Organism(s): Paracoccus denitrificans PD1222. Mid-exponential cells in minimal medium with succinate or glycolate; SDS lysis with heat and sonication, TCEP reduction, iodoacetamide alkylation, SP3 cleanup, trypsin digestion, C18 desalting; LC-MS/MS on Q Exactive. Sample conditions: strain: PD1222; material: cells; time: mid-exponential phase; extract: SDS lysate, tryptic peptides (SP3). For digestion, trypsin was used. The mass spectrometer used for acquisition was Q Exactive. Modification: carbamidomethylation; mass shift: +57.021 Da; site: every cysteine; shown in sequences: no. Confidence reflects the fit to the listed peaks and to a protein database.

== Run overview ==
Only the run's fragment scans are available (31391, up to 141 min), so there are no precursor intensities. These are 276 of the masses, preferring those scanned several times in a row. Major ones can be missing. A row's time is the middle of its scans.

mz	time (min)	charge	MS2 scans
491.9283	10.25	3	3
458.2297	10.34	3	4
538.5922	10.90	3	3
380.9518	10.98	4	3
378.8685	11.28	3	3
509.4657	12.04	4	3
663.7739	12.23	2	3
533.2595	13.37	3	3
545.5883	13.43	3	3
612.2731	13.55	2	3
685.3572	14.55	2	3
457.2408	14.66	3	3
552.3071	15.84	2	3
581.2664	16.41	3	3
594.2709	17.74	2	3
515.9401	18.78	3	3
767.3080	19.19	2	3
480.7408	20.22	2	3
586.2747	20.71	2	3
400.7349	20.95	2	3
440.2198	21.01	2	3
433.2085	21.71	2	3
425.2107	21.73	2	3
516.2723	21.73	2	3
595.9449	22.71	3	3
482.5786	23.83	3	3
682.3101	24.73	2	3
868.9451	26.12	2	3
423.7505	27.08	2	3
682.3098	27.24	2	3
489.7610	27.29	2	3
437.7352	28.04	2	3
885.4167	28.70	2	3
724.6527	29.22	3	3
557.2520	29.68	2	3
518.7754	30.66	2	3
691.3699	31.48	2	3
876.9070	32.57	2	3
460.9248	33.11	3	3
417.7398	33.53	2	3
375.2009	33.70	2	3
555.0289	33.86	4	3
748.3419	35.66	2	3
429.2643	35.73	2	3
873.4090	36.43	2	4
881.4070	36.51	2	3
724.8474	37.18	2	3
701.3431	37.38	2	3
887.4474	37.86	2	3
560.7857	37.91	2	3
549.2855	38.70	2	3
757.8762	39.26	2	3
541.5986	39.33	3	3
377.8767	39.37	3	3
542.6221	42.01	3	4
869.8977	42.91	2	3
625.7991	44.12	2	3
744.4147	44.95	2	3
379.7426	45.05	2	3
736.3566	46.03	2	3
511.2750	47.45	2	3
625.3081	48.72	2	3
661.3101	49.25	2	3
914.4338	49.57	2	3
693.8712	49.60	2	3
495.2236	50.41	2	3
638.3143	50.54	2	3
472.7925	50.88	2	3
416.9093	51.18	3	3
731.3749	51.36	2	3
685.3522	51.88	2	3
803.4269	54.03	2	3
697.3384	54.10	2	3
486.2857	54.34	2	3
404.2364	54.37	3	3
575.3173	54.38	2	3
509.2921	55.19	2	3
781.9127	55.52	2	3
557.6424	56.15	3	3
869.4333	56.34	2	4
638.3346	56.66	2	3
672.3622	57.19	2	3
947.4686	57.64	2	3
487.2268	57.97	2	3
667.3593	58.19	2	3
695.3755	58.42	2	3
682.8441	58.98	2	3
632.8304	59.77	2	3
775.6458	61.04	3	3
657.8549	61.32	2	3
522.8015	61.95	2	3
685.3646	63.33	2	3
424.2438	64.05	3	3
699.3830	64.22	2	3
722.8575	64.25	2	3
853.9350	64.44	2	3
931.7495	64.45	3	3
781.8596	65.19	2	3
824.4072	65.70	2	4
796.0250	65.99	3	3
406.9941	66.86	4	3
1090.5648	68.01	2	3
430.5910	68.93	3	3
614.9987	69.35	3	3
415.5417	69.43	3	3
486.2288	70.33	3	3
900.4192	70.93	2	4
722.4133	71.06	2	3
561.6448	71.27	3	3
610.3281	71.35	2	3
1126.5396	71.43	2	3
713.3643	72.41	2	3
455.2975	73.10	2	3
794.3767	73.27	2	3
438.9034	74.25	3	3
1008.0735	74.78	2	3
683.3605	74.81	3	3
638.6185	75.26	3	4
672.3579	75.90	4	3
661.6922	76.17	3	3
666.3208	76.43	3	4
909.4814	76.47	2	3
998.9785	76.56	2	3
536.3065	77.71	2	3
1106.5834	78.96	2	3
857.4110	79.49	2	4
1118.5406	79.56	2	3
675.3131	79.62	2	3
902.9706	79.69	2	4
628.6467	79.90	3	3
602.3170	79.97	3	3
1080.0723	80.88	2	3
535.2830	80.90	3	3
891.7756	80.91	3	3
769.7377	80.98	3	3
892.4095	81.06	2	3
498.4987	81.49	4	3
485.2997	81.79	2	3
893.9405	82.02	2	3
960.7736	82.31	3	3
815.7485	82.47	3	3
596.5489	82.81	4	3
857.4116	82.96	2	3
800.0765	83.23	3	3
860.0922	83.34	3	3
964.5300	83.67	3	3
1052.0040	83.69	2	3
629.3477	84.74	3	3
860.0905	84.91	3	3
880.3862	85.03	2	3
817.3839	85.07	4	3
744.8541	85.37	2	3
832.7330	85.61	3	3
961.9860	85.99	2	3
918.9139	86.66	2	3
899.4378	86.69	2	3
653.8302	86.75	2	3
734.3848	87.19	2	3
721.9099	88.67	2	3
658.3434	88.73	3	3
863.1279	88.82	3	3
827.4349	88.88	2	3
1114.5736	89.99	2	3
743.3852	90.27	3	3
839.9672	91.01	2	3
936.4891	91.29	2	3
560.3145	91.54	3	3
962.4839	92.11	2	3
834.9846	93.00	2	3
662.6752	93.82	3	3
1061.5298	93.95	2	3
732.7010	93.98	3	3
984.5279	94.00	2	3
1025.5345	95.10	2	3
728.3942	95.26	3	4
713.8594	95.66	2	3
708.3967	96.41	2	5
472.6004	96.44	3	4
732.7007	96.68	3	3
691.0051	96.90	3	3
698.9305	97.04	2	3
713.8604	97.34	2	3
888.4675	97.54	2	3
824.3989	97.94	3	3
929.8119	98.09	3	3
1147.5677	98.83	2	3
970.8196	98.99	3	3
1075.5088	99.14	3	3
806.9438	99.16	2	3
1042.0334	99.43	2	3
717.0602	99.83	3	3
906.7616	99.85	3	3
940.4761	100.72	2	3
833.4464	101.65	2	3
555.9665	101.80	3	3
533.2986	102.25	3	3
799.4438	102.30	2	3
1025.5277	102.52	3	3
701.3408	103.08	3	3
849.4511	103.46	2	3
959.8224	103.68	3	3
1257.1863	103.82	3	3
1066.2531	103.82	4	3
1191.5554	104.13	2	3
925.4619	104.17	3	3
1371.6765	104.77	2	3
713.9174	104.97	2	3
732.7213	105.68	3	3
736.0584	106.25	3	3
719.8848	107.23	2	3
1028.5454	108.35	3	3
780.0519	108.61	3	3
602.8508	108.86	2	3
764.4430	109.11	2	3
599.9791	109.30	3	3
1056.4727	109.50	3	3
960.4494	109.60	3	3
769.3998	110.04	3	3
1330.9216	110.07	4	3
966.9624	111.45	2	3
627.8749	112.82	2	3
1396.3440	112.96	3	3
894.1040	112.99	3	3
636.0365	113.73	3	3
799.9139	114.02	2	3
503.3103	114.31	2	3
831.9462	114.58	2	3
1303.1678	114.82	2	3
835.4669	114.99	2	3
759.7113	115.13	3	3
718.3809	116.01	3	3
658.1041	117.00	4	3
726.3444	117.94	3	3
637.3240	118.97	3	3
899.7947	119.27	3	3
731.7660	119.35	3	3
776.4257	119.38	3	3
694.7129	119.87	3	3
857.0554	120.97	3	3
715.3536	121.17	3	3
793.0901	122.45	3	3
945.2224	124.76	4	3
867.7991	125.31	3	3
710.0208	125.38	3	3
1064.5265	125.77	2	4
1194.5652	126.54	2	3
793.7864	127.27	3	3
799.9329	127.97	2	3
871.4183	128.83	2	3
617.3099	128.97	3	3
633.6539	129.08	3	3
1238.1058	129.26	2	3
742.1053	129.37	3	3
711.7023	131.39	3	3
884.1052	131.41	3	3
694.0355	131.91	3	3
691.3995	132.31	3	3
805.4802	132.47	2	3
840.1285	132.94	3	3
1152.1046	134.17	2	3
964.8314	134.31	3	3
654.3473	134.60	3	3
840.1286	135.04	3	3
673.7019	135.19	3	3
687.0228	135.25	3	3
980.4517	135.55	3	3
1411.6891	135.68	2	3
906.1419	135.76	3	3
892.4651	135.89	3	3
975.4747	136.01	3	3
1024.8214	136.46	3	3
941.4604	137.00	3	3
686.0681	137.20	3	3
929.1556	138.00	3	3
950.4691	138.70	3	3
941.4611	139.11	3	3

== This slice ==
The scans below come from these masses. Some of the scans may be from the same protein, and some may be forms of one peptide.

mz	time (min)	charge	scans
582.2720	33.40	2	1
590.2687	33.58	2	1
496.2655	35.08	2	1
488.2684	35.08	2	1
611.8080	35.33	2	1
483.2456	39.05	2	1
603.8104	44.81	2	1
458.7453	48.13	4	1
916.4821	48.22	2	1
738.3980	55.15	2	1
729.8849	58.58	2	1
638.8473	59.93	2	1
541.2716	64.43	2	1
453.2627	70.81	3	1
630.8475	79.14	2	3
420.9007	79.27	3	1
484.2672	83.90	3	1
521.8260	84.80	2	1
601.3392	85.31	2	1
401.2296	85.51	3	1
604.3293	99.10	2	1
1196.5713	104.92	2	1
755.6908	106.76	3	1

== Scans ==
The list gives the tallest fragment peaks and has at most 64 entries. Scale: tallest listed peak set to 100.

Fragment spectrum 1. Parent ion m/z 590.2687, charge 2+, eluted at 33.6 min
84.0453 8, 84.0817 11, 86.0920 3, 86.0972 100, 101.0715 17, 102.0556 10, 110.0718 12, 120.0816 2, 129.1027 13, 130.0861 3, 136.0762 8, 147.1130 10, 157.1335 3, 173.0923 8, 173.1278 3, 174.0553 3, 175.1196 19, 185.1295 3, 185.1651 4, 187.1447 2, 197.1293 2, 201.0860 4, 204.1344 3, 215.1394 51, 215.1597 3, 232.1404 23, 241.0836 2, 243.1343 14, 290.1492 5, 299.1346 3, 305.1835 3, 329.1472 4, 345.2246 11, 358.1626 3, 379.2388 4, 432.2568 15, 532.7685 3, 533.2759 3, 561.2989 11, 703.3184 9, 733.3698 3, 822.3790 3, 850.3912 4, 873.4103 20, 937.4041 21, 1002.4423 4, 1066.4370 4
Rank 1: LEDNM[+15.9949]ESIGR, 0.65; else IEDNM[+15.9949]ESIGR, 0.35
I/L variants: identical fragment masses.
From: Ribonucleoside-diphosphate reductase (Pden_4377, A1BA97)
Matched peaks, taking the likeliest candidate: immonium L/I (86.0972); a2 (215.1394); y2 (232.1404); y8 (937.4041); y8-CH4SO (873.4103); y1 (175.1196); y4 (432.2568); b2 (243.1343); y5 (561.2989); y3 (345.2246); immonium E (102.0556); immonium E-H2O (84.0453); y7 (822.3790); b3 (358.1626)

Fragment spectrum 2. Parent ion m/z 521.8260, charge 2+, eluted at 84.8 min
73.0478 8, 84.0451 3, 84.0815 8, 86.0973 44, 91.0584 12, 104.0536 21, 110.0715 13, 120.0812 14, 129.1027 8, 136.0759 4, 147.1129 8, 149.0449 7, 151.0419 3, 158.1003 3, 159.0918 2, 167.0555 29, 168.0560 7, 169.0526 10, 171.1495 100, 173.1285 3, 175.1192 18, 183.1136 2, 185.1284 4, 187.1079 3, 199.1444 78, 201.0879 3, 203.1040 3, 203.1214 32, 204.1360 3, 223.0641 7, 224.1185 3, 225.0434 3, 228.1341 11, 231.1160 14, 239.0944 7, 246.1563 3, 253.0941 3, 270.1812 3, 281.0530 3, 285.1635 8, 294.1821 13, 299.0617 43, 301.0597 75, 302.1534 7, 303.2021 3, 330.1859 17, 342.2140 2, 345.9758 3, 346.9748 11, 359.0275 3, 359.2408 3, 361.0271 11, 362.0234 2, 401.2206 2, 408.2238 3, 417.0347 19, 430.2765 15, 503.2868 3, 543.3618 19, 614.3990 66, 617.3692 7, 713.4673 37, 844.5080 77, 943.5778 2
Rank 1: VVMVALALAR, 0.99
From: Ribonucleoside-diphosphate reductase (Pden_4377, A1BA97)
Matched peaks: a2 (171.1495); b2 (199.1444); y8 (844.5080); y6 (614.3990); immonium L/I (86.0973); y7 (713.4673); internal VM-CO (203.1214); immonium M (104.0536); y5 (543.3618); y1 (175.1192); b3 (330.1859); y4 (430.2765); internal VM (231.1160); internal MVA (302.1534); internal AL (185.1284); y3 (359.2408); y2 (246.1563); internal VMVA (401.2206); y3-NH3 (342.2140); y9 (943.5778)

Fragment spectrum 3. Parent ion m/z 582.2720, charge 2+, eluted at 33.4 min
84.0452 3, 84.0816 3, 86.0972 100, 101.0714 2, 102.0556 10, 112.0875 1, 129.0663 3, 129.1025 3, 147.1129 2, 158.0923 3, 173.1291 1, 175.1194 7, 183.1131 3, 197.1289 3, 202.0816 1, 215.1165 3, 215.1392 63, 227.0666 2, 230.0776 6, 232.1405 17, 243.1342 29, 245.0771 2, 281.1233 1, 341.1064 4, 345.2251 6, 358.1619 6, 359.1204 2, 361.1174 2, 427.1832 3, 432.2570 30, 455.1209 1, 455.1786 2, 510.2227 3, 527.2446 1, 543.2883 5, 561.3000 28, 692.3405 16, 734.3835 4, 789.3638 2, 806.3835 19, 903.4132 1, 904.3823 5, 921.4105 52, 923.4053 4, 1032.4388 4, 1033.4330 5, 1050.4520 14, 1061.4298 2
Rank 1: LEDNMESIGR, 0.65; else IEDNMESIGR, 0.35
I/L variants: identical fragment masses.
From: Ribonucleoside-diphosphate reductase (Pden_4377, A1BA97)
Matched peaks, taking the likeliest candidate: immonium L/I (86.0972); a2 (215.1392); y8 (921.4105); y4 (432.2570); b2 (243.1342); y5 (561.3000); y7 (806.3835); y2 (232.1405); y6 (692.3405); y9 (1050.4520); immonium E (102.0556); y1 (175.1194); b3 (358.1619); internal DN (230.0776); y3 (345.2251); y9-NH3 (1033.4330); y8-NH3 (904.3823); y5-H2O (543.2883); y9-H2O (1032.4388); y2-NH3 (215.1165); immonium E-H2O (84.0452); y1-NH3 (158.0923); internal ED (245.0771); internal DNM (361.1174); y7-NH3 (789.3638); internal ED-H2O (227.0666); b4-NH3 (455.1786); internal EDN (359.1204); internal DN-CO (202.0816); immonium R-NH3 (112.0875)

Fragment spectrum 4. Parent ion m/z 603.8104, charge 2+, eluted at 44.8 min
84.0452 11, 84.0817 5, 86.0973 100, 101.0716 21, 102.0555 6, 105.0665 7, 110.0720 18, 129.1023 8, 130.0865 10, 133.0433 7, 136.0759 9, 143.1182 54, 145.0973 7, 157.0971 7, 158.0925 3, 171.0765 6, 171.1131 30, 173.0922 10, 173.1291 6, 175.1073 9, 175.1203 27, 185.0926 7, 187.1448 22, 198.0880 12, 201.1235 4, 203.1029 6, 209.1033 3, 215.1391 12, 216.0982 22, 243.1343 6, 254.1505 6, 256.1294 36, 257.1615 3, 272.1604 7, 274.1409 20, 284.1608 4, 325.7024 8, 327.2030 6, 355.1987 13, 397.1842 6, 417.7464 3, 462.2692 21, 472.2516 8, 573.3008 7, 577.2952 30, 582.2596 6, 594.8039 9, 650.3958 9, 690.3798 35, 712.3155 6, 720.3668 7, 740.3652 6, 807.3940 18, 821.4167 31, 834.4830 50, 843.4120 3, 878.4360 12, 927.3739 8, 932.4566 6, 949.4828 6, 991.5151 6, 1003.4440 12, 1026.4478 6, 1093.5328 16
Rank 1: LGSQMIDSSIR, 0.99
From: ATP synthase subunit delta (atpH, A1B8N7)
Matched peaks: immonium L/I (86.0973); a2 (143.1182); y6 (690.3798); y7 (821.4167); b2 (171.1131); y5 (577.2952); y1 (175.1203); internal SQ (216.0982); immonium Q (101.0716); y4 (462.2692); y10 (1093.5328); internal SQ-H2O (198.0880); immonium Q-NH3 (84.0452); prec-H2O^2+ (594.8039); internal SI-CO (173.1291); y8 (949.4828); y8-NH3 (932.4566); internal SI (201.1235); y1-NH3 (158.0925)

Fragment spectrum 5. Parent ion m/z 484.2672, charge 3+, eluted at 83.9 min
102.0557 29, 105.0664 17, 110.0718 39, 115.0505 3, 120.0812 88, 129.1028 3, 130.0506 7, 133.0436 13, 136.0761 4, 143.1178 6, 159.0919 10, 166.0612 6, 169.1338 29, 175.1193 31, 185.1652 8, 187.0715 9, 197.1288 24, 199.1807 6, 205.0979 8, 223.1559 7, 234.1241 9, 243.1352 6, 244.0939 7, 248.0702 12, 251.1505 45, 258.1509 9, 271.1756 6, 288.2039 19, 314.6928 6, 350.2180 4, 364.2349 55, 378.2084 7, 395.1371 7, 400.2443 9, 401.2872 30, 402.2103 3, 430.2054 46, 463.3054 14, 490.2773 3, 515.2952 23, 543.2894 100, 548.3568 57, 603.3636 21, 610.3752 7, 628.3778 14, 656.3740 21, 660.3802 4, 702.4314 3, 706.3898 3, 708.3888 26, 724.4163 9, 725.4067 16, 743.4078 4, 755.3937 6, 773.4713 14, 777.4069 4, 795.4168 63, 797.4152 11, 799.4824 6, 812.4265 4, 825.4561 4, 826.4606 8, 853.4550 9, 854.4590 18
Rank 1: SRGELISCFLLR, 0.99
From: Ribonucleoside-diphosphate reductase (Pden_4377, A1BA97)
Matched peaks: b5 (543.2894); immonium F (120.0812); y6 (795.4168); y4 (548.3568); b4 (430.2054); y1 (175.1193); y3 (401.2872); immonium E (102.0557); y5 (708.3888); a5 (515.2952); b6 (656.3740); y2 (288.2039); a6 (628.3778); immonium C(cam) (133.0436); internal SC (248.0702); internal GE (187.0715); internal SCF (395.1371); y2-NH3 (271.1756); internal EL (243.1352); y6-H2O (777.4069); b7 (743.4078); a4 (402.2103)

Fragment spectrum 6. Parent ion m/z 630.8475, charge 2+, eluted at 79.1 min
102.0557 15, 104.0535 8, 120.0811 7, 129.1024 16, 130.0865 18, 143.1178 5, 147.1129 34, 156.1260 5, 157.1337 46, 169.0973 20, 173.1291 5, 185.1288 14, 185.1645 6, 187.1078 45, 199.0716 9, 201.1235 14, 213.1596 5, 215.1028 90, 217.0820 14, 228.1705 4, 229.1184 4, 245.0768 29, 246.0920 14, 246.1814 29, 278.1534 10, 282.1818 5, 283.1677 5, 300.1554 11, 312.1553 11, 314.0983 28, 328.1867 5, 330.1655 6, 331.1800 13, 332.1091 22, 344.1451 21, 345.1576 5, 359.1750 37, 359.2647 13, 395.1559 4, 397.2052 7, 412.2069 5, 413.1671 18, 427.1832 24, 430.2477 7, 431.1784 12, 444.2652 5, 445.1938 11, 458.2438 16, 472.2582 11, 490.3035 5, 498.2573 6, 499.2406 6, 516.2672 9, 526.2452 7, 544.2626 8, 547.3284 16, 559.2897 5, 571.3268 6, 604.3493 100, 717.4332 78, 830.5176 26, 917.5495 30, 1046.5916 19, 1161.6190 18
Rank 1: VDESLIGGMIVK, 0.99
From: ATP synthase subunit delta (atpH, A1B8N7)
Matched peaks: y6 (604.3493); b2 (215.1028); y7 (717.4332); a2 (187.1078); internal IGGM (359.1750); y1 (147.1129); y9 (917.5495); y2 (246.1814); internal DE (245.0768); internal DES-H2O (314.0983); y8 (830.5176); internal DES (332.1091); b3 (344.1451); y10 (1046.5916); y11 (1161.6190); b4-H2O (413.1671); y1-NH3 (130.0865); y1-H2O (129.1024); y5 (547.3284); immonium E (102.0557); internal ES (217.0820); internal GGM (246.0920); internal SL (201.1235); y3 (359.2647); b4 (431.1784); internal ESL-H2O (312.1553); internal DESL (445.1938); internal ES-H2O (199.0716); a5 (516.2672); b5 (544.2626); immonium M (104.0535); internal IV-CO (185.1645); internal ESL (330.1655); internal IV (213.1596); internal SL-CO (173.1291); y4 (490.3035); y2-H2O (228.1705)

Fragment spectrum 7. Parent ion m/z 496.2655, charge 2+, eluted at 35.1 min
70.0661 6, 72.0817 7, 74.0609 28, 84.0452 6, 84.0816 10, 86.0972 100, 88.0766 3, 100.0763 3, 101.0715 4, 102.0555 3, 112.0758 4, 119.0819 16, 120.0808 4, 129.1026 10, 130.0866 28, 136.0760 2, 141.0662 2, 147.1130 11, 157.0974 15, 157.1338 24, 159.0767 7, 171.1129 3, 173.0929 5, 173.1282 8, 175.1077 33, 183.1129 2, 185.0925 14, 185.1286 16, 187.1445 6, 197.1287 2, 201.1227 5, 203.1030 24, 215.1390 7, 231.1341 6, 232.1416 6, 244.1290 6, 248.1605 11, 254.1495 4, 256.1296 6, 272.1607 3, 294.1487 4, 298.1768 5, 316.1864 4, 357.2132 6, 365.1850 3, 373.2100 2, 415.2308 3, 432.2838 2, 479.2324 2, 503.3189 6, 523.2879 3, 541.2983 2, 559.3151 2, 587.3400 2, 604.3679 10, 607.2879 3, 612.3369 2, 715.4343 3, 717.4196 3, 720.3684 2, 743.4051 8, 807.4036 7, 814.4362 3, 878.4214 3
Rank 1: LASLQNAM[+15.9949]K, 0.99
From: ATP synthase subunit delta (atpH, A1B8N7)
Matched peaks: immonium L/I (86.0972); y1-NH3 (130.0866); a2 (157.1338); b2 (185.1286); y1 (147.1130); immonium K-NH3 (84.0816); y1-H2O (129.1026); y7-CH4SO (743.4051); y7 (807.4036); immonium Q-NH3 (84.0452); immonium Q (101.0715); b3-H2O (254.1495); y2 (294.1487); y5 (607.2879); b3 (272.1607); y3 (365.1850); y4-CH4SO (415.2308); y4 (479.2324); y6 (720.3684)

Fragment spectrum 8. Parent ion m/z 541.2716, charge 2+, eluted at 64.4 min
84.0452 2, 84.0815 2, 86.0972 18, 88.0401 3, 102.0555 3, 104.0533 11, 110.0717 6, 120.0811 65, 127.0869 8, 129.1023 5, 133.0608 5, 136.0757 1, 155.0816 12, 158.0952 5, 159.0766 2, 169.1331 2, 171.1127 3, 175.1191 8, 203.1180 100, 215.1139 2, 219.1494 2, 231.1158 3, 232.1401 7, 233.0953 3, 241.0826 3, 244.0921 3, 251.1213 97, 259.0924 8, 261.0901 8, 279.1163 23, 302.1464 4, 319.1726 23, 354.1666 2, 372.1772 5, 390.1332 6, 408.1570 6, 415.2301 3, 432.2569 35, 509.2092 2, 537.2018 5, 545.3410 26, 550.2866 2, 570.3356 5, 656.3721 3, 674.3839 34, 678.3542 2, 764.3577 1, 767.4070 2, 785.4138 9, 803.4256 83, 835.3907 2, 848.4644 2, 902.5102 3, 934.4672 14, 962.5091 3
Rank 1: FMEEILSGR, 0.99
From: Ribonucleoside-diphosphate reductase (Pden_4377, A1BA97)
Matched peaks: a2 (251.1213); y7 (803.4256); immonium F (120.0811); y4 (432.2569); y6 (674.3839); y5 (545.3410); b2 (279.1163); y3 (319.1726); immonium L/I (86.0972); y8 (934.4672); immonium M (104.0533); y7-H2O (785.4138); y1 (175.1191); internal ME (261.0901); internal EE (259.0924); y2 (232.1401); b3 (408.1570); internal MEE (390.1332); internal EEI (372.1772); b4 (537.2018); y1-NH3 (158.0952); y3-NH3 (302.1464); internal EE-H2O (241.0826); internal ME-CO (233.0953); y6-H2O (656.3721); immonium E (102.0555); y4-NH3 (415.2301); immonium E-H2O (84.0452); internal EEI-H2O (354.1666); y2-NH3 (215.1139); a4 (509.2092)

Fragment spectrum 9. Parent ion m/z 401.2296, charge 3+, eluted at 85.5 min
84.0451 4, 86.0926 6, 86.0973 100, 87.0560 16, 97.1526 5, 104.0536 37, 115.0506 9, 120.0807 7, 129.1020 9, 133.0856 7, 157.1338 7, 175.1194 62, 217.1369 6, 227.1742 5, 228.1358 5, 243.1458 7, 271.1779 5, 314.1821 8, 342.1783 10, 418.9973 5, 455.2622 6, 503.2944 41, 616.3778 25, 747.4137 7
Rank 1: GGGVALMLTNLR, 0.65; else GGGVALMLTNIR, 0.35
I/L variants: identical fragment masses.
From: Ribonucleoside-diphosphate reductase (Pden_4377, A1BA97)
Matched peaks, taking the likeliest candidate: immonium L/I (86.0973); y1 (175.1194); y4 (503.2944); immonium M (104.0536); y5 (616.3778); a2 (87.0560); b5 (342.1783); b2 (115.0506); a5 (314.1821); y4-H2O^2+ (243.1458); y6 (747.4137); b6 (455.2622); y2-NH3 (271.1779); internal NL (228.1358)

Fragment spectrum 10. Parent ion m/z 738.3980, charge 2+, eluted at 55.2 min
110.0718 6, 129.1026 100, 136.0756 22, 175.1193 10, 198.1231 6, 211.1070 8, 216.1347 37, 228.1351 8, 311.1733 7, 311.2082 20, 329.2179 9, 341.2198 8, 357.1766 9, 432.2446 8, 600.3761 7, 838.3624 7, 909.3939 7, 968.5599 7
Rank 1: SKLASLQNAMKEVG, 0.90
From: ATP synthase subunit delta (atpH, A1B8N7)
Matched peaks: b2 (216.1347); b3-H2O (311.2082); b3 (329.2179); y4 (432.2446); b6 (600.3761); b2-H2O (198.1231)

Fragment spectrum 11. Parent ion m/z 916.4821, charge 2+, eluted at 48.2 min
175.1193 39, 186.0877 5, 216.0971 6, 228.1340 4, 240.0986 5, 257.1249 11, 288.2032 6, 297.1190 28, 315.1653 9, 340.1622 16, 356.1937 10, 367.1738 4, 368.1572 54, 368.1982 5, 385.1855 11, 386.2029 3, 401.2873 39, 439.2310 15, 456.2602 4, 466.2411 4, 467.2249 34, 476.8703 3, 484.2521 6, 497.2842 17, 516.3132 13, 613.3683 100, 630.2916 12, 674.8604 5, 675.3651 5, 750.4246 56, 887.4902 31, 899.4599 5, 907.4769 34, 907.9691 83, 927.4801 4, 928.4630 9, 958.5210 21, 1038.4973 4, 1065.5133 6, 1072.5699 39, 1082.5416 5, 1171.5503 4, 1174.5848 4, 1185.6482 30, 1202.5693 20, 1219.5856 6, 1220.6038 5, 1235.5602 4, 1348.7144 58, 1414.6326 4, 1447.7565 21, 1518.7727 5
Rank 1: QGAGAVYLNAHHPDILR, 0.99
From: Ribonucleoside-diphosphate reductase (Pden_4377, A1BA97)
Matched peaks: y5 (613.3683); prec-NH3^2+ (907.9691); y11 (1348.7144); y6 (750.4246); b5-NH3 (368.1572); y3 (401.2873); y1 (175.1193); y9 (1072.5699); prec-H2O^2+ (907.4769); b6-NH3 (467.2249); y7 (887.4902); y10 (1185.6482); b4-NH3 (297.1190); y8 (958.5210); b12-NH3 (1202.5693); y4 (516.3132); b7-NH3 (630.2916); b3 (257.1249); b5 (385.1855); b10-NH3 (928.4630); b11-NH3 (1065.5133); y2 (288.2032); b12 (1219.5856); b6 (484.2521); b3-NH3 (240.0986); b11 (1082.5416); b2 (186.0877); y11^2+ iso1 (675.3651); y11^2+ (674.8604); a6 (456.2602); b10-H2O (927.4801); b5-H2O (367.1738); b6-H2O (466.2411); internal LN (228.1340)

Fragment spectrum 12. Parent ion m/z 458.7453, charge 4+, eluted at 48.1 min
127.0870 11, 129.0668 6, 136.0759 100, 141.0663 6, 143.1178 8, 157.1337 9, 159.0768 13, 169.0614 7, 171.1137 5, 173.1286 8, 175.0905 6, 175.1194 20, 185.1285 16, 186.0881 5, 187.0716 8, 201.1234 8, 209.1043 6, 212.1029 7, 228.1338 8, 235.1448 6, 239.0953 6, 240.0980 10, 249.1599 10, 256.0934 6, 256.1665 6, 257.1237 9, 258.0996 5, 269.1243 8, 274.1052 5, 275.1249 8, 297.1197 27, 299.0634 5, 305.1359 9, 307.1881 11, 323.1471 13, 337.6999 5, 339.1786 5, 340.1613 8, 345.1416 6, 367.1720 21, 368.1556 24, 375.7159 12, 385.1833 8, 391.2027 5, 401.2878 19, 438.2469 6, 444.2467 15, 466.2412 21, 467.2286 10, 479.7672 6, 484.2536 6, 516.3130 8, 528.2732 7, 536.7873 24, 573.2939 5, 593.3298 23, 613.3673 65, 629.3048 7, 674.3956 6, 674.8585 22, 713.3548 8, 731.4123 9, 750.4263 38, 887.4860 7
Same neutral mass as scan 11, at another charge and at about the same time. Recurring here: that scan's b6, y1, y3, y4, y5, y6, y7 and y11^2+.
Rank 1: QGAGAVYLNAHHPDILR, 0.99
From: Ribonucleoside-diphosphate reductase (Pden_4377, A1BA97)
Matched peaks: immonium Y (136.0759); y5 (613.3673); y6 (750.4263); b4-NH3 (297.1197); b5-NH3 (368.1556); y9^2+ (536.7873); y10^2+ (593.3298); y11^2+ (674.8585); b5-H2O (367.1720); b6-H2O (466.2412); y1 (175.1194); y3 (401.2878); y7^2+ (444.2467); internal NAH (323.1471); y6^2+ (375.7159); y5^2+ (307.1881); b6-NH3 (467.2286); b3-NH3 (240.0980); b3 (257.1237); internal LN (228.1338); internal AV-CO (143.1178); b5 (385.1833); internal HH (275.1249); y4 (516.3130); b7-H2O (629.3048); y7 (887.4860); b2-NH3 (169.0614); y9-NH3^2+ (528.2732); internal AH (209.1043); y8^2+ (479.7672); internal GA (129.0668); b6 (484.2536); internal AV (171.1137); b2 (186.0881)

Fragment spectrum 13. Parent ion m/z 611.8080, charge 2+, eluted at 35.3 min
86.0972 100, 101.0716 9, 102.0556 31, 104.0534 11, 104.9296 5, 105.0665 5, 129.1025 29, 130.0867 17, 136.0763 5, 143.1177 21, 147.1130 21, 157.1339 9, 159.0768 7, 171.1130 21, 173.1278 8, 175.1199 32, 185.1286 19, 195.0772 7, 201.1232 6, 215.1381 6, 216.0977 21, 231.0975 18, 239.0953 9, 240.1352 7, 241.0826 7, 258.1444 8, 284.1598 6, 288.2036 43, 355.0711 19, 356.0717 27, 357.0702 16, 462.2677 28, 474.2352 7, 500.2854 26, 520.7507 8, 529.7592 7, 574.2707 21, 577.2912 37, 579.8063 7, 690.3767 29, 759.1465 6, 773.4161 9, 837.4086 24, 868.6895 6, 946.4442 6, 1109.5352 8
Relative to scan 4, this peptide measures about 16.00 Da heavier. The peaks in common include scan 4's b2, y1, y4, y5 and y6. Moved by the same mass: scan 4's y7 to 837.4086, y10 to 1109.5352.
Rank 1: LGSQM[+15.9949]IDSSIR, 0.99
From: ATP synthase subunit delta (atpH, A1B8N7)
Matched peaks: immonium L/I (86.0972); y2 (288.2036); y5 (577.2912); y1 (175.1199); y6 (690.3767); y4 (462.2677); y7 (837.4086); b2 (171.1130); a2 (143.1177); internal SQ (216.0977); immonium M (104.0534); immonium Q (101.0716); y7-CH4SO (773.4161); internal SI-CO (173.1278); y10 (1109.5352); b3 (258.1444); y8-H2O^2+ (474.2352); b3-H2O (240.1352); prec-CH4SO^2+ (579.8063); internal SI (201.1232)

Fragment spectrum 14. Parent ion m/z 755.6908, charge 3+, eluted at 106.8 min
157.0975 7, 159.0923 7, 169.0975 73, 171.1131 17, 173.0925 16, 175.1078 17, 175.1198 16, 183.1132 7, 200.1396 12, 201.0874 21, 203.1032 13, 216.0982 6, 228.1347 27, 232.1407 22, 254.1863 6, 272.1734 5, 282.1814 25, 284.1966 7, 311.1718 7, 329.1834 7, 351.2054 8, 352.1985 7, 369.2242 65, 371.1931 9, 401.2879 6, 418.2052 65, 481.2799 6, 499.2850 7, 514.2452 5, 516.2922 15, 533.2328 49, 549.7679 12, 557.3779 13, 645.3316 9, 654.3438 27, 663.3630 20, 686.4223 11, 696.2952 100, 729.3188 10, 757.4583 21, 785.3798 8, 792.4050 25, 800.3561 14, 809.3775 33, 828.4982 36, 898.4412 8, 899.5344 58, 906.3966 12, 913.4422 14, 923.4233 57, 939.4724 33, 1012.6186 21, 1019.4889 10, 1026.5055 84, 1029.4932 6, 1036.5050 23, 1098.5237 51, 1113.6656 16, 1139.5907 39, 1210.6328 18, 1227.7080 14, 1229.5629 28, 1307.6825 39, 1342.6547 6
Rank 1: AELDYHALNAMLNLYDGEGR, 0.99
From: Ribonucleoside-diphosphate reductase (Pden_4377, A1BA97)
Matched peaks: y6 (696.2952); y4 (418.2052); y8 (923.4233); b10 (1098.5237); y5 (533.2328); y7 (809.3775); b11 (1229.5629); y9 (1036.5050); y2 (232.1407); b2 (201.0874); a2 (173.0925); y1 (175.1198); b7 (800.3561); b8 (913.4422); y8-NH3 (906.3966); b10^2+ (549.7679); y9-NH3 (1019.4889); b6 (729.3188); b12 (1342.6547); b9^2+ (514.2452)
Probable second peptide in the scan: TTPAISFEFFPPR (2+, m/z 755.39): b2 (203.1032); y2 (272.1734); y3 (369.2242); b4 (371.1931); y4 (516.2922); y5 (663.3630); y6 (792.4050); y7 (939.4724); y8 (1026.5055); y9 (1139.5907); y10 (1210.6328); y11 (1307.6825)

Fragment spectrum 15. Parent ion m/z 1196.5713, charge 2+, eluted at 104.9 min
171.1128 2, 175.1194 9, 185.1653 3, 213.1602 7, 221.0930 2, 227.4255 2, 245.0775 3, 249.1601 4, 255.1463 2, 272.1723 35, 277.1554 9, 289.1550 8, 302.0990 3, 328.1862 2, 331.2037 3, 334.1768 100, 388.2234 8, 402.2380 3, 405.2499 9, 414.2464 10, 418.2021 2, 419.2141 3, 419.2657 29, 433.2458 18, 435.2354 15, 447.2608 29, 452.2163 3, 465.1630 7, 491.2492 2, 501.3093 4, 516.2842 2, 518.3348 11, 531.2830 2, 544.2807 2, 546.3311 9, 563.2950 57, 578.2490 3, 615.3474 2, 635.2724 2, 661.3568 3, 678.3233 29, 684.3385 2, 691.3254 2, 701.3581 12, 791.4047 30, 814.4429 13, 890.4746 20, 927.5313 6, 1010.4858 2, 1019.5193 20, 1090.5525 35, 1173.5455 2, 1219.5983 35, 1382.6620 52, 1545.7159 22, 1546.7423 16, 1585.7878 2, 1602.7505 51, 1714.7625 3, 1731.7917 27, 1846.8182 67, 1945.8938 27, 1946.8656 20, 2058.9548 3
Rank 1: LGYLVDEGYYEAEVLDQYPR, 0.99
From: Ribonucleoside-diphosphate reductase (Pden_4377, A1BA97)
Matched peaks: b3 (334.1768); y15 (1846.8182); y4 (563.2950); y11 (1382.6620); y13 (1602.7505); y10 (1219.5983); y2 (272.1723); y9 (1090.5525); y6 (791.4047); a4 (419.2657); b4 (447.2608); y5 (678.3233); y16 (1945.8938); y14 (1731.7917); y12 (1545.7159); y7 (890.4746); y8 (1019.5193); internal GYLV (433.2458); y3 (435.2354); a5 (518.3348); b5 (546.3311); y1 (175.1194); internal YL (277.1554); internal DEGY (465.1630); internal LV (213.1602); internal YL-CO (249.1601); internal LV-CO (185.1653); b6 (661.3568); y17 (2058.9548); y14-NH3 (1714.7625); internal DE (245.0775); internal DEG (302.0990); internal LVD (328.1862); internal GY (221.0930); internal YLVD (491.2492); y2-NH3 (255.1463); b9 (1010.4858); b10 (1173.5455); b2 (171.1128)

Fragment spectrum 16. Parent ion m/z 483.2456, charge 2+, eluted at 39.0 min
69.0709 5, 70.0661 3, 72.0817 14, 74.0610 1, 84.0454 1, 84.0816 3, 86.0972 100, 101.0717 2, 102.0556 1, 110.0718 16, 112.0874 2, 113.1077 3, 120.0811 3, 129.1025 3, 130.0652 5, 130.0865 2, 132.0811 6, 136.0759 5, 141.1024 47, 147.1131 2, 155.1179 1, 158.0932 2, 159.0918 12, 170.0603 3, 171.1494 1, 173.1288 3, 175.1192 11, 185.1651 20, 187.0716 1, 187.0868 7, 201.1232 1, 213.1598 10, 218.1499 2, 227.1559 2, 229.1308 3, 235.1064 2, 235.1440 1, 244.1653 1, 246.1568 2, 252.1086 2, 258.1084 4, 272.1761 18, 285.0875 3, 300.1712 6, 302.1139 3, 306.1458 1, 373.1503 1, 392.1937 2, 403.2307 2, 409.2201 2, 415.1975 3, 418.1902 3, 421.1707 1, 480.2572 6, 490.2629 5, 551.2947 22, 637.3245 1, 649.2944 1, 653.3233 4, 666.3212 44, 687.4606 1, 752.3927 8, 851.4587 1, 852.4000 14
Rank 1: IWDAAYAR, 0.99
From: Ribonucleoside-diphosphate reductase (Pden_4377, A1BA97)
Matched peaks: immonium L/I (86.0972); y6 (666.3212); y5 (551.2947); a2 (272.1761); y7 (852.4000); immonium W (159.0918); y1 (175.1192); y4 (480.2572); b2 (300.1712); immonium Y (136.0759); internal DAA (258.1084); y2-NH3 (229.1308); internal WD (302.1139); y7-NH3^2+ (418.1902); b3 (415.1975); y3 (409.2201); y3-NH3 (392.1937); internal AY (235.1064); y2 (246.1568); y1-NH3 (158.0932); immonium R-NH3 (112.0874); y6-NH3 (649.2944); internal DAAY (421.1707); internal WDA (373.1503); internal DA (187.0716); internal AAY (306.1458)

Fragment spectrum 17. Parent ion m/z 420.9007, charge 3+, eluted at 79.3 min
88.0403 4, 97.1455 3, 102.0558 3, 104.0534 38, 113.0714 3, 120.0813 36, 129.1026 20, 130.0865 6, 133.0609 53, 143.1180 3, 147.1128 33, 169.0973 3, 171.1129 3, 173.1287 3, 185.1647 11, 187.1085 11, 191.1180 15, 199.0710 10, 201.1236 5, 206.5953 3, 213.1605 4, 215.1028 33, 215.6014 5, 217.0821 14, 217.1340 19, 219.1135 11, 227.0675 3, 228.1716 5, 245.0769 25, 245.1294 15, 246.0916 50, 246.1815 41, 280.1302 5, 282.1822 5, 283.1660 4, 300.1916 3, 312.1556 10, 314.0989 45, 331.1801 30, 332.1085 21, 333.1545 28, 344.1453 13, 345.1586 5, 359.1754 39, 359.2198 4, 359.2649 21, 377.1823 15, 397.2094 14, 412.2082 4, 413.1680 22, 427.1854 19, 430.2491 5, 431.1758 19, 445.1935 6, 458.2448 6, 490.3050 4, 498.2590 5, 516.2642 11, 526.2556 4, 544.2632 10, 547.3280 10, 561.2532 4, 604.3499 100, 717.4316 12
Same neutral mass as scan 6, in a different charge state and at about the same time. The peaks in common include that scan's b5, y1, y2, y3, y4, y5, y6 and y7.
Rank 1: VDESLIGGMIVK, 0.99
From: ATP synthase subunit delta (atpH, A1B8N7)
Matched peaks: y6 (604.3499); internal GGM (246.0916); internal DES-H2O (314.0989); y2 (246.1815); internal IGGM (359.1754); immonium M (104.0534); b2 (215.1028); y1 (147.1128); b4-H2O (413.1680); y3 (359.2649); internal DES (332.1085); y1-H2O (129.1026); b4 (431.1758); b3 (344.1453); y7 (717.4316); a2 (187.1085); a5 (516.2642); b5 (544.2632); y5 (547.3280); y1-NH3 (130.0865); internal DESL (445.1935); y2-H2O (228.1716); y7^2+ (359.2198); y4 (490.3050); b5-H2O (526.2556); immonium D (88.0403); immonium E (102.0558)

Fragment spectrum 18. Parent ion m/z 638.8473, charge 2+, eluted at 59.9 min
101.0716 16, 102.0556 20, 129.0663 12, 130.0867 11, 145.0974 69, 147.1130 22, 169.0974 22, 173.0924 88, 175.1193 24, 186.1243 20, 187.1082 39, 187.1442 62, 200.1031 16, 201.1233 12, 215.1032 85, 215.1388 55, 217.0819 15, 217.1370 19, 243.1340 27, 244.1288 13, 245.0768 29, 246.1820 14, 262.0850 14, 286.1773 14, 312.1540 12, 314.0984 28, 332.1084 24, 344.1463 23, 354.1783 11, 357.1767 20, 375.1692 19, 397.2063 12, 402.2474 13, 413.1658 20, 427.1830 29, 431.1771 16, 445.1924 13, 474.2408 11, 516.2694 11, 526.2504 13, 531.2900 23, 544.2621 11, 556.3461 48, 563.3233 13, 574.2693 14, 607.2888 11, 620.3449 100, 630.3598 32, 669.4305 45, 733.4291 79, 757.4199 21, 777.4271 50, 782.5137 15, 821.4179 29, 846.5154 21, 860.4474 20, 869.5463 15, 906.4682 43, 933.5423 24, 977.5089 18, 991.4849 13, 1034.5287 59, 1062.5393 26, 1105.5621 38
Against scan 6, this peptide measures about 16.00 Da heavier. Recurring here: that scan's b2, b3, b4, b5, y1 and y2. Shifted by that mass: that scan's y5 to 563.3233, y6 to 620.3449, y7 to 733.4291, y8 to 846.5154, y9 to 933.5423.
Rank 1: VDESLIGGM[+15.9949]IVK, 0.99
From: ATP synthase subunit delta (atpH, A1B8N7)
Matched peaks: y6 (620.3449); b2 (215.1032); y7 (733.4291); y6-CH4SO (556.3461); y7-CH4SO (669.4305); a2 (187.1082); internal DES-H2O (314.0984); internal DES (332.1084); y9 (933.5423); b3 (344.1463); y1 (147.1130); y8 (846.5154); b4-H2O (413.1658); immonium E (102.0556); internal IGGM[+15.9949] (375.1692); b4 (431.1771); y9-CH4SO (869.5463); y8-CH4SO (782.5137); internal GGM[+15.9949] (262.0850); y2 (246.1820); internal DESL (445.1924); y5 (563.3233); b5-H2O (526.2504); b5 (544.2621); a5 (516.2694); y1-NH3 (130.0867)
Probable second peptide in the scan: LENVTIDM[+15.9949]LGR (2+, m/z 638.83): y1 (175.1193); b2 (243.1340); b3 (357.1767); y5 (607.2888); y7 (821.4179); y9 (1034.5287)

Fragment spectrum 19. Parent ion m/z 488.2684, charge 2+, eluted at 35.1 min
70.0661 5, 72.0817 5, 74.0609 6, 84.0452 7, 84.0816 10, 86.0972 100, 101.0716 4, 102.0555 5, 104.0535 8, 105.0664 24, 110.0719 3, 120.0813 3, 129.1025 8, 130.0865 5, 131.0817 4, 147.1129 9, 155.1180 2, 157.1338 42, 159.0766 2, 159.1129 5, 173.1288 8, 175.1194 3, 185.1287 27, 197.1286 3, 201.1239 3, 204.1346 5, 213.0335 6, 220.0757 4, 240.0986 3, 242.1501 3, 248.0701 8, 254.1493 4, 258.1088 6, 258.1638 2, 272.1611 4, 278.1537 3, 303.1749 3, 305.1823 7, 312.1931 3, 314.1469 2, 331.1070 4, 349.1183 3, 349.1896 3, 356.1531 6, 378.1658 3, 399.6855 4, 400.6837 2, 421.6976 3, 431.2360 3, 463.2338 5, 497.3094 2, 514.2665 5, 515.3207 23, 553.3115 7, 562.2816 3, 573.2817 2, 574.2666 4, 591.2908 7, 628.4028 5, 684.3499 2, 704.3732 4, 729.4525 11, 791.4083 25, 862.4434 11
Compared with scan 7, the neutral mass is about 15.99 Da lighter. Recurring here: that scan's b2, b3 and y1. Shifted by that mass: scan 7's y2 to 278.1537, y3 to 349.1896, y4 to 463.2338, y5 to 591.2908, y6 to 704.3732.
Rank 1: LASLQNAMK, 0.99
From: ATP synthase subunit delta (atpH, A1B8N7)
Matched peaks: immonium L/I (86.0972); a2 (157.1338); b2 (185.1287); y7 (791.4083); y8 (862.4434); immonium K-NH3 (84.0816); y1 (147.1129); y1-H2O (129.1025); internal SL-CO (173.1288); immonium M (104.0535); immonium Q-NH3 (84.0452); y5 (591.2908); y4 (463.2338); y1-NH3 (130.0865); immonium Q (101.0716); b3 (272.1611); y5-NH3 (574.2666); y6 (704.3732); b3-H2O (254.1493); internal AS-CO (131.0817); y3 (349.1896); y2 (278.1537); internal SL (201.1239); internal LQ (242.1501); internal AS (159.0766); internal QNA (314.1469)

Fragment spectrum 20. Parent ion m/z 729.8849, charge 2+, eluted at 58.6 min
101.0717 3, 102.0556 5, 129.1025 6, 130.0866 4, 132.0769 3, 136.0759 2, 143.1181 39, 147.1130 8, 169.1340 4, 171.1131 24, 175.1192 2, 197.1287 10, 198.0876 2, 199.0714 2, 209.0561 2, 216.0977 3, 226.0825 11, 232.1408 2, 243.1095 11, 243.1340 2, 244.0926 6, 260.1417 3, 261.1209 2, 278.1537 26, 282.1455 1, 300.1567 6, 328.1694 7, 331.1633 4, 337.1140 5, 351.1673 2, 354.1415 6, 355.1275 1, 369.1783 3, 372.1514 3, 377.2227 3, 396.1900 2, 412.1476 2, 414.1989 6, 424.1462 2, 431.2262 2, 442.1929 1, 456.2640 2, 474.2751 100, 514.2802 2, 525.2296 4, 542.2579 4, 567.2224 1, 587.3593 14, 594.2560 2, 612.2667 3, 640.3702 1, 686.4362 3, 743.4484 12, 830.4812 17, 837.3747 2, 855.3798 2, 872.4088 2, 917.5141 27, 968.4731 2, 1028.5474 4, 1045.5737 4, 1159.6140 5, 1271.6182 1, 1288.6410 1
Rank 1: GIENQSSGVIPVMK, 0.99
From: Ribonucleoside-diphosphate reductase (Pden_4377, A1BA97)
Matched peaks: y4 (474.2751); a2 (143.1181); y9 (917.5141); y2 (278.1537); b2 (171.1131); y8 (830.4812); y5 (587.3593); y7 (743.4484); internal EN-H2O (226.0825); internal NQ (243.1095); internal PV (197.1287); y1 (147.1130); internal PVM (328.1694); y1-H2O (129.1025); internal EN (244.0926); b4 (414.1989); b3 (300.1567); internal ENQ-H2O (354.1415); immonium E (102.0556); y11 (1159.6140); y10 (1045.5737); b5 (542.2579); y10-NH3 (1028.5474); b5-NH3 (525.2296); internal SSGV (331.1633); y1-NH3 (130.0866); internal PV-CO (169.1340); y2-H2O (260.1417); internal ENQ (372.1514); b6-NH3 (612.2667); immonium Q (101.0717); y3 (377.2227); internal QS (216.0977); y4-H2O (456.2640); b9-NH3 (855.3798); b4-H2O (396.1900); y10-H2O^2+ (514.2802); internal QS-H2O (198.0876); b9 (872.4088); b10-NH3 (968.4731); internal IE (243.1340); b3-H2O (282.1455)

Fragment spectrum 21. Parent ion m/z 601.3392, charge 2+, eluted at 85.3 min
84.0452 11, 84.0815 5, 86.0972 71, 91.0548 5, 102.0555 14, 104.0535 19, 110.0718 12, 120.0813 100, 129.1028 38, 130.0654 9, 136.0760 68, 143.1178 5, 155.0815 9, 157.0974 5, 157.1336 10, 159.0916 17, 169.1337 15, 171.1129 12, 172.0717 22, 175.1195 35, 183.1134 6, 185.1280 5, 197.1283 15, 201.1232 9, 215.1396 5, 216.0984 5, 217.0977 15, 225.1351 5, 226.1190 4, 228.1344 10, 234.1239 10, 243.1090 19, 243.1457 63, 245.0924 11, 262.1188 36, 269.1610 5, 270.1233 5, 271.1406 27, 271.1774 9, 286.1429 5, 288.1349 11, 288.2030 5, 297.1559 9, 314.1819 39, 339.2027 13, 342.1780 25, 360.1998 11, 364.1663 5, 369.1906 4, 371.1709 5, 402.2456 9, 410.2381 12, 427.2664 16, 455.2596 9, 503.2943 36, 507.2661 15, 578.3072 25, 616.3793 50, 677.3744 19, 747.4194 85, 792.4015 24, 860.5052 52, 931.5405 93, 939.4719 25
Rank 1: GGGVALMLTNLR, 0.65; else GGGVALMLTNIR, 0.35
I/L variants: identical fragment masses.
From: Ribonucleoside-diphosphate reductase (Pden_4377, A1BA97)
Matched peaks, taking the likeliest candidate: y8 (931.5405); y6 (747.4194); immonium L/I (86.0972); a4 (243.1457); y7 (860.5052); y5 (616.3793); a5 (314.1819); internal GV-CO (129.1028); y4 (503.2943); y1 (175.1195); b4 (271.1406); b5 (342.1780); b3 (172.0717); immonium M (104.0535); a6 (427.2664); internal LT-H2O (197.1283); internal VA (171.1129); internal NL (228.1344); internal AL-CO (157.1336); y3 (402.2456); y2-NH3 (271.1774); b6 (455.2596); internal VA-CO (143.1178); internal LT (215.1396); internal TN (216.0984); internal AL (185.1280); internal GV (157.0974); y2 (288.2030)
Probable second peptide in the scan: FNFDVAFGGAR (2+, m/z 600.79): b2 (262.1188); y4 (360.1998); y5 (507.2661); y6 (578.3072); y7 (677.3744); y8 (792.4015); y9 (939.4719)

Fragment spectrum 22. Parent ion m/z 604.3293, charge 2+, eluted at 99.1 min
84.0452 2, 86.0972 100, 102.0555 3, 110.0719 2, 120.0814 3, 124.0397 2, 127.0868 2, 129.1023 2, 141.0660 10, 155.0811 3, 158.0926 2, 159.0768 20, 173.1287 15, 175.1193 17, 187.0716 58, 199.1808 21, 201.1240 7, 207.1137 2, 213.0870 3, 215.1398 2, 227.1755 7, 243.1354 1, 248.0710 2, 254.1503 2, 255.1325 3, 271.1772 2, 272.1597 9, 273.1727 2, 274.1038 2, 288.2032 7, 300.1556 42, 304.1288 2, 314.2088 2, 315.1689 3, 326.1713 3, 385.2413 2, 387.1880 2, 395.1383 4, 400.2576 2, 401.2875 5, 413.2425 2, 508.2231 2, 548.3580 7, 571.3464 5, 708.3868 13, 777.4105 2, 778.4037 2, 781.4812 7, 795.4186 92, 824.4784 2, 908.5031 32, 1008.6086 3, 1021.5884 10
Against scan 5, this peptide measures about 243.14 Da lighter. Recurring here: that scan's y1, y2, y3, y4, y5 and y6. Moved by the same mass: scan 5's b4 to 187.0716 (b2 here), b5 to 300.1556 (b3 here), b6 to 413.2425 (b4 here).
Rank 1: GELISCFLLR, 0.99
From: Ribonucleoside-diphosphate reductase (Pden_4377, A1BA97)
Matched peaks: immonium L/I (86.0972); y6 (795.4186); b2 (187.0716); b3 (300.1556); y7 (908.5031); internal LI-CO (199.1808); a2 (159.0768); y1 (175.1193); internal IS-CO (173.1287); y5 (708.3868); y8 (1021.5884); a3 (272.1597); y2 (288.2032); internal LI (227.1755); y4 (548.3580); internal IS (201.1240); y3 (401.2875); internal SCF (395.1383); immonium E (102.0555); immonium F (120.0814); internal SC (248.0710); immonium E-H2O (84.0452); internal ISCF (508.2231); y1-NH3 (158.0926); b4 (413.2425); y2-NH3 (271.1772); internal EL-CO (215.1398); internal LIS (314.2088); y6-H2O (777.4105); internal EL (243.1354)

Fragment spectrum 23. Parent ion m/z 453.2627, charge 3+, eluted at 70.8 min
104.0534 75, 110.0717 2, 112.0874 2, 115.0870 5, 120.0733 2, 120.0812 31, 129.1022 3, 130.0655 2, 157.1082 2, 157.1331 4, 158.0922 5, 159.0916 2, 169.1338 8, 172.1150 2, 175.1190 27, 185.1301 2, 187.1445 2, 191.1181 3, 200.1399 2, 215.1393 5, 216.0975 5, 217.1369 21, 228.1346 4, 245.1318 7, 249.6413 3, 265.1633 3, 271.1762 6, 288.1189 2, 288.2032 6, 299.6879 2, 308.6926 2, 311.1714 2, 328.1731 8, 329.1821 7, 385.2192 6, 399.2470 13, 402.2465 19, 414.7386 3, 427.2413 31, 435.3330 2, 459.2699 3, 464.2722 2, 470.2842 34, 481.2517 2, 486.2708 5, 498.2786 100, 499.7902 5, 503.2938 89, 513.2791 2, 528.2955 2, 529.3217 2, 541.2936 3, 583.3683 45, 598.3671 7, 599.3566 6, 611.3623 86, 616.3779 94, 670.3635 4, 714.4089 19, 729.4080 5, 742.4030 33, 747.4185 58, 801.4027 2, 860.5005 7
Rank 1: RGGGVALMLTNLR, 0.65; else RGGGVALMLTNIR, 0.35
I/L variants: identical fragment masses.
From: Ribonucleoside-diphosphate reductase (Pden_4377, A1BA97)
Matched peaks, taking the likeliest candidate: b6 (498.2786); y5 (616.3779); y4 (503.2938); b7 (611.3623); immonium M (104.0534); y6 (747.4185); a7 (583.3683); a6 (470.2842); b8 (742.4030); b5 (427.2413); y1 (175.1190); internal LM-CO (217.1369); y3 (402.2465); a8 (714.4089); a5 (399.2470); b4 (328.1731); y7 (860.5005); internal LM (245.1318); y5-H2O (598.3671); internal LTN (329.1821); y2 (288.2032); y5-NH3 (599.3566); y3-NH3 (385.2192); y2-NH3 (271.1762); internal LT (215.1393); y6-H2O (729.4080); y1-NH3 (158.0922); y4-NH3 (486.2708); internal TN (216.0975); internal AL-CO (157.1331); internal NL (228.1346); b6^2+ (249.6413); internal LT-CO (187.1445); immonium R-NH3 (112.0874); internal LTN-H2O (311.1714); b6-NH3 (481.2517); internal NL-CO (200.1399); internal AL (185.1301); y5-H2O^2+ (299.6879); y5^2+ (308.6926); y1-H2O (157.1082)

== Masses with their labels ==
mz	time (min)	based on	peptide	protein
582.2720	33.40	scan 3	LEDNMESIGR (I or L uncertain)	Ribonucleoside-diphosphate reductase (A1BA97)
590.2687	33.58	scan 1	LEDNM[+15.9949]ESIGR (I or L uncertain)	Ribonucleoside-diphosphate reductase (A1BA97)
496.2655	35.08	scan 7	LASLQNAM[+15.9949]K	atpH
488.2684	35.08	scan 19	LASLQNAMK	atpH
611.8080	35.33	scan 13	LGSQM[+15.9949]IDSSIR	atpH
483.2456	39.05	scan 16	IWDAAYAR	Ribonucleoside-diphosphate reductase (A1BA97)
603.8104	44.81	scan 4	LGSQMIDSSIR	atpH
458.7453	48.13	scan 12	QGAGAVYLNAHHPDILR	Ribonucleoside-diphosphate reductase (A1BA97)
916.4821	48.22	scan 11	QGAGAVYLNAHHPDILR	Ribonucleoside-diphosphate reductase (A1BA97)
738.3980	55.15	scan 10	SKLASLQNAMKEVG	atpH
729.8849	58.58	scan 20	GIENQSSGVIPVMK	Ribonucleoside-diphosphate reductase (A1BA97)
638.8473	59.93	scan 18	VDESLIGGM[+15.9949]IVK	atpH
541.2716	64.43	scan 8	FMEEILSGR	Ribonucleoside-diphosphate reductase (A1BA97)
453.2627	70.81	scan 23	RGGGVALMLTNLR (I or L uncertain)	Ribonucleoside-diphosphate reductase (A1BA97)
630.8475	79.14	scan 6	VDESLIGGMIVK	atpH
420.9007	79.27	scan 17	VDESLIGGMIVK	atpH
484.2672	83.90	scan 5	SRGELISCFLLR	Ribonucleoside-diphosphate reductase (A1BA97)
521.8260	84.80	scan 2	VVMVALALAR	Ribonucleoside-diphosphate reductase (A1BA97)
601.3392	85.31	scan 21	GGGVALMLTNLR (I or L uncertain)	Ribonucleoside-diphosphate reductase (A1BA97)
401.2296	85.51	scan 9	GGGVALMLTNLR (I or L uncertain)	Ribonucleoside-diphosphate reductase (A1BA97)
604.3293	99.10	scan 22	GELISCFLLR	Ribonucleoside-diphosphate reductase (A1BA97)
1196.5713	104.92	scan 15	LGYLVDEGYYEAEVLDQYPR	Ribonucleoside-diphosphate reductase (A1BA97)
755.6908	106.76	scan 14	AELDYHALNAMLNLYDGEGR	Ribonucleoside-diphosphate reductase (A1BA97)

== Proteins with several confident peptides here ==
- Scans 1, 2, 3, 5, 8, 9, 11, 12, 14, 15, 16, 20, 21, 22 and 23: 12 peptides of Ribonucleoside-diphosphate reductase (Pden_4377, A1BA97). These scans cover residues 8-27, 59-78, 84-91, 126-135, 144-152, 167-188, 199-211, 219-232 and 248-264 of its 708 residues.
- Scans 4, 6, 7, 10, 13, 17, 18 and 19: 4 peptides of ATP synthase subunit delta (atpH, A1B8N7). These scans cover residues 152-188 of its 188 residues.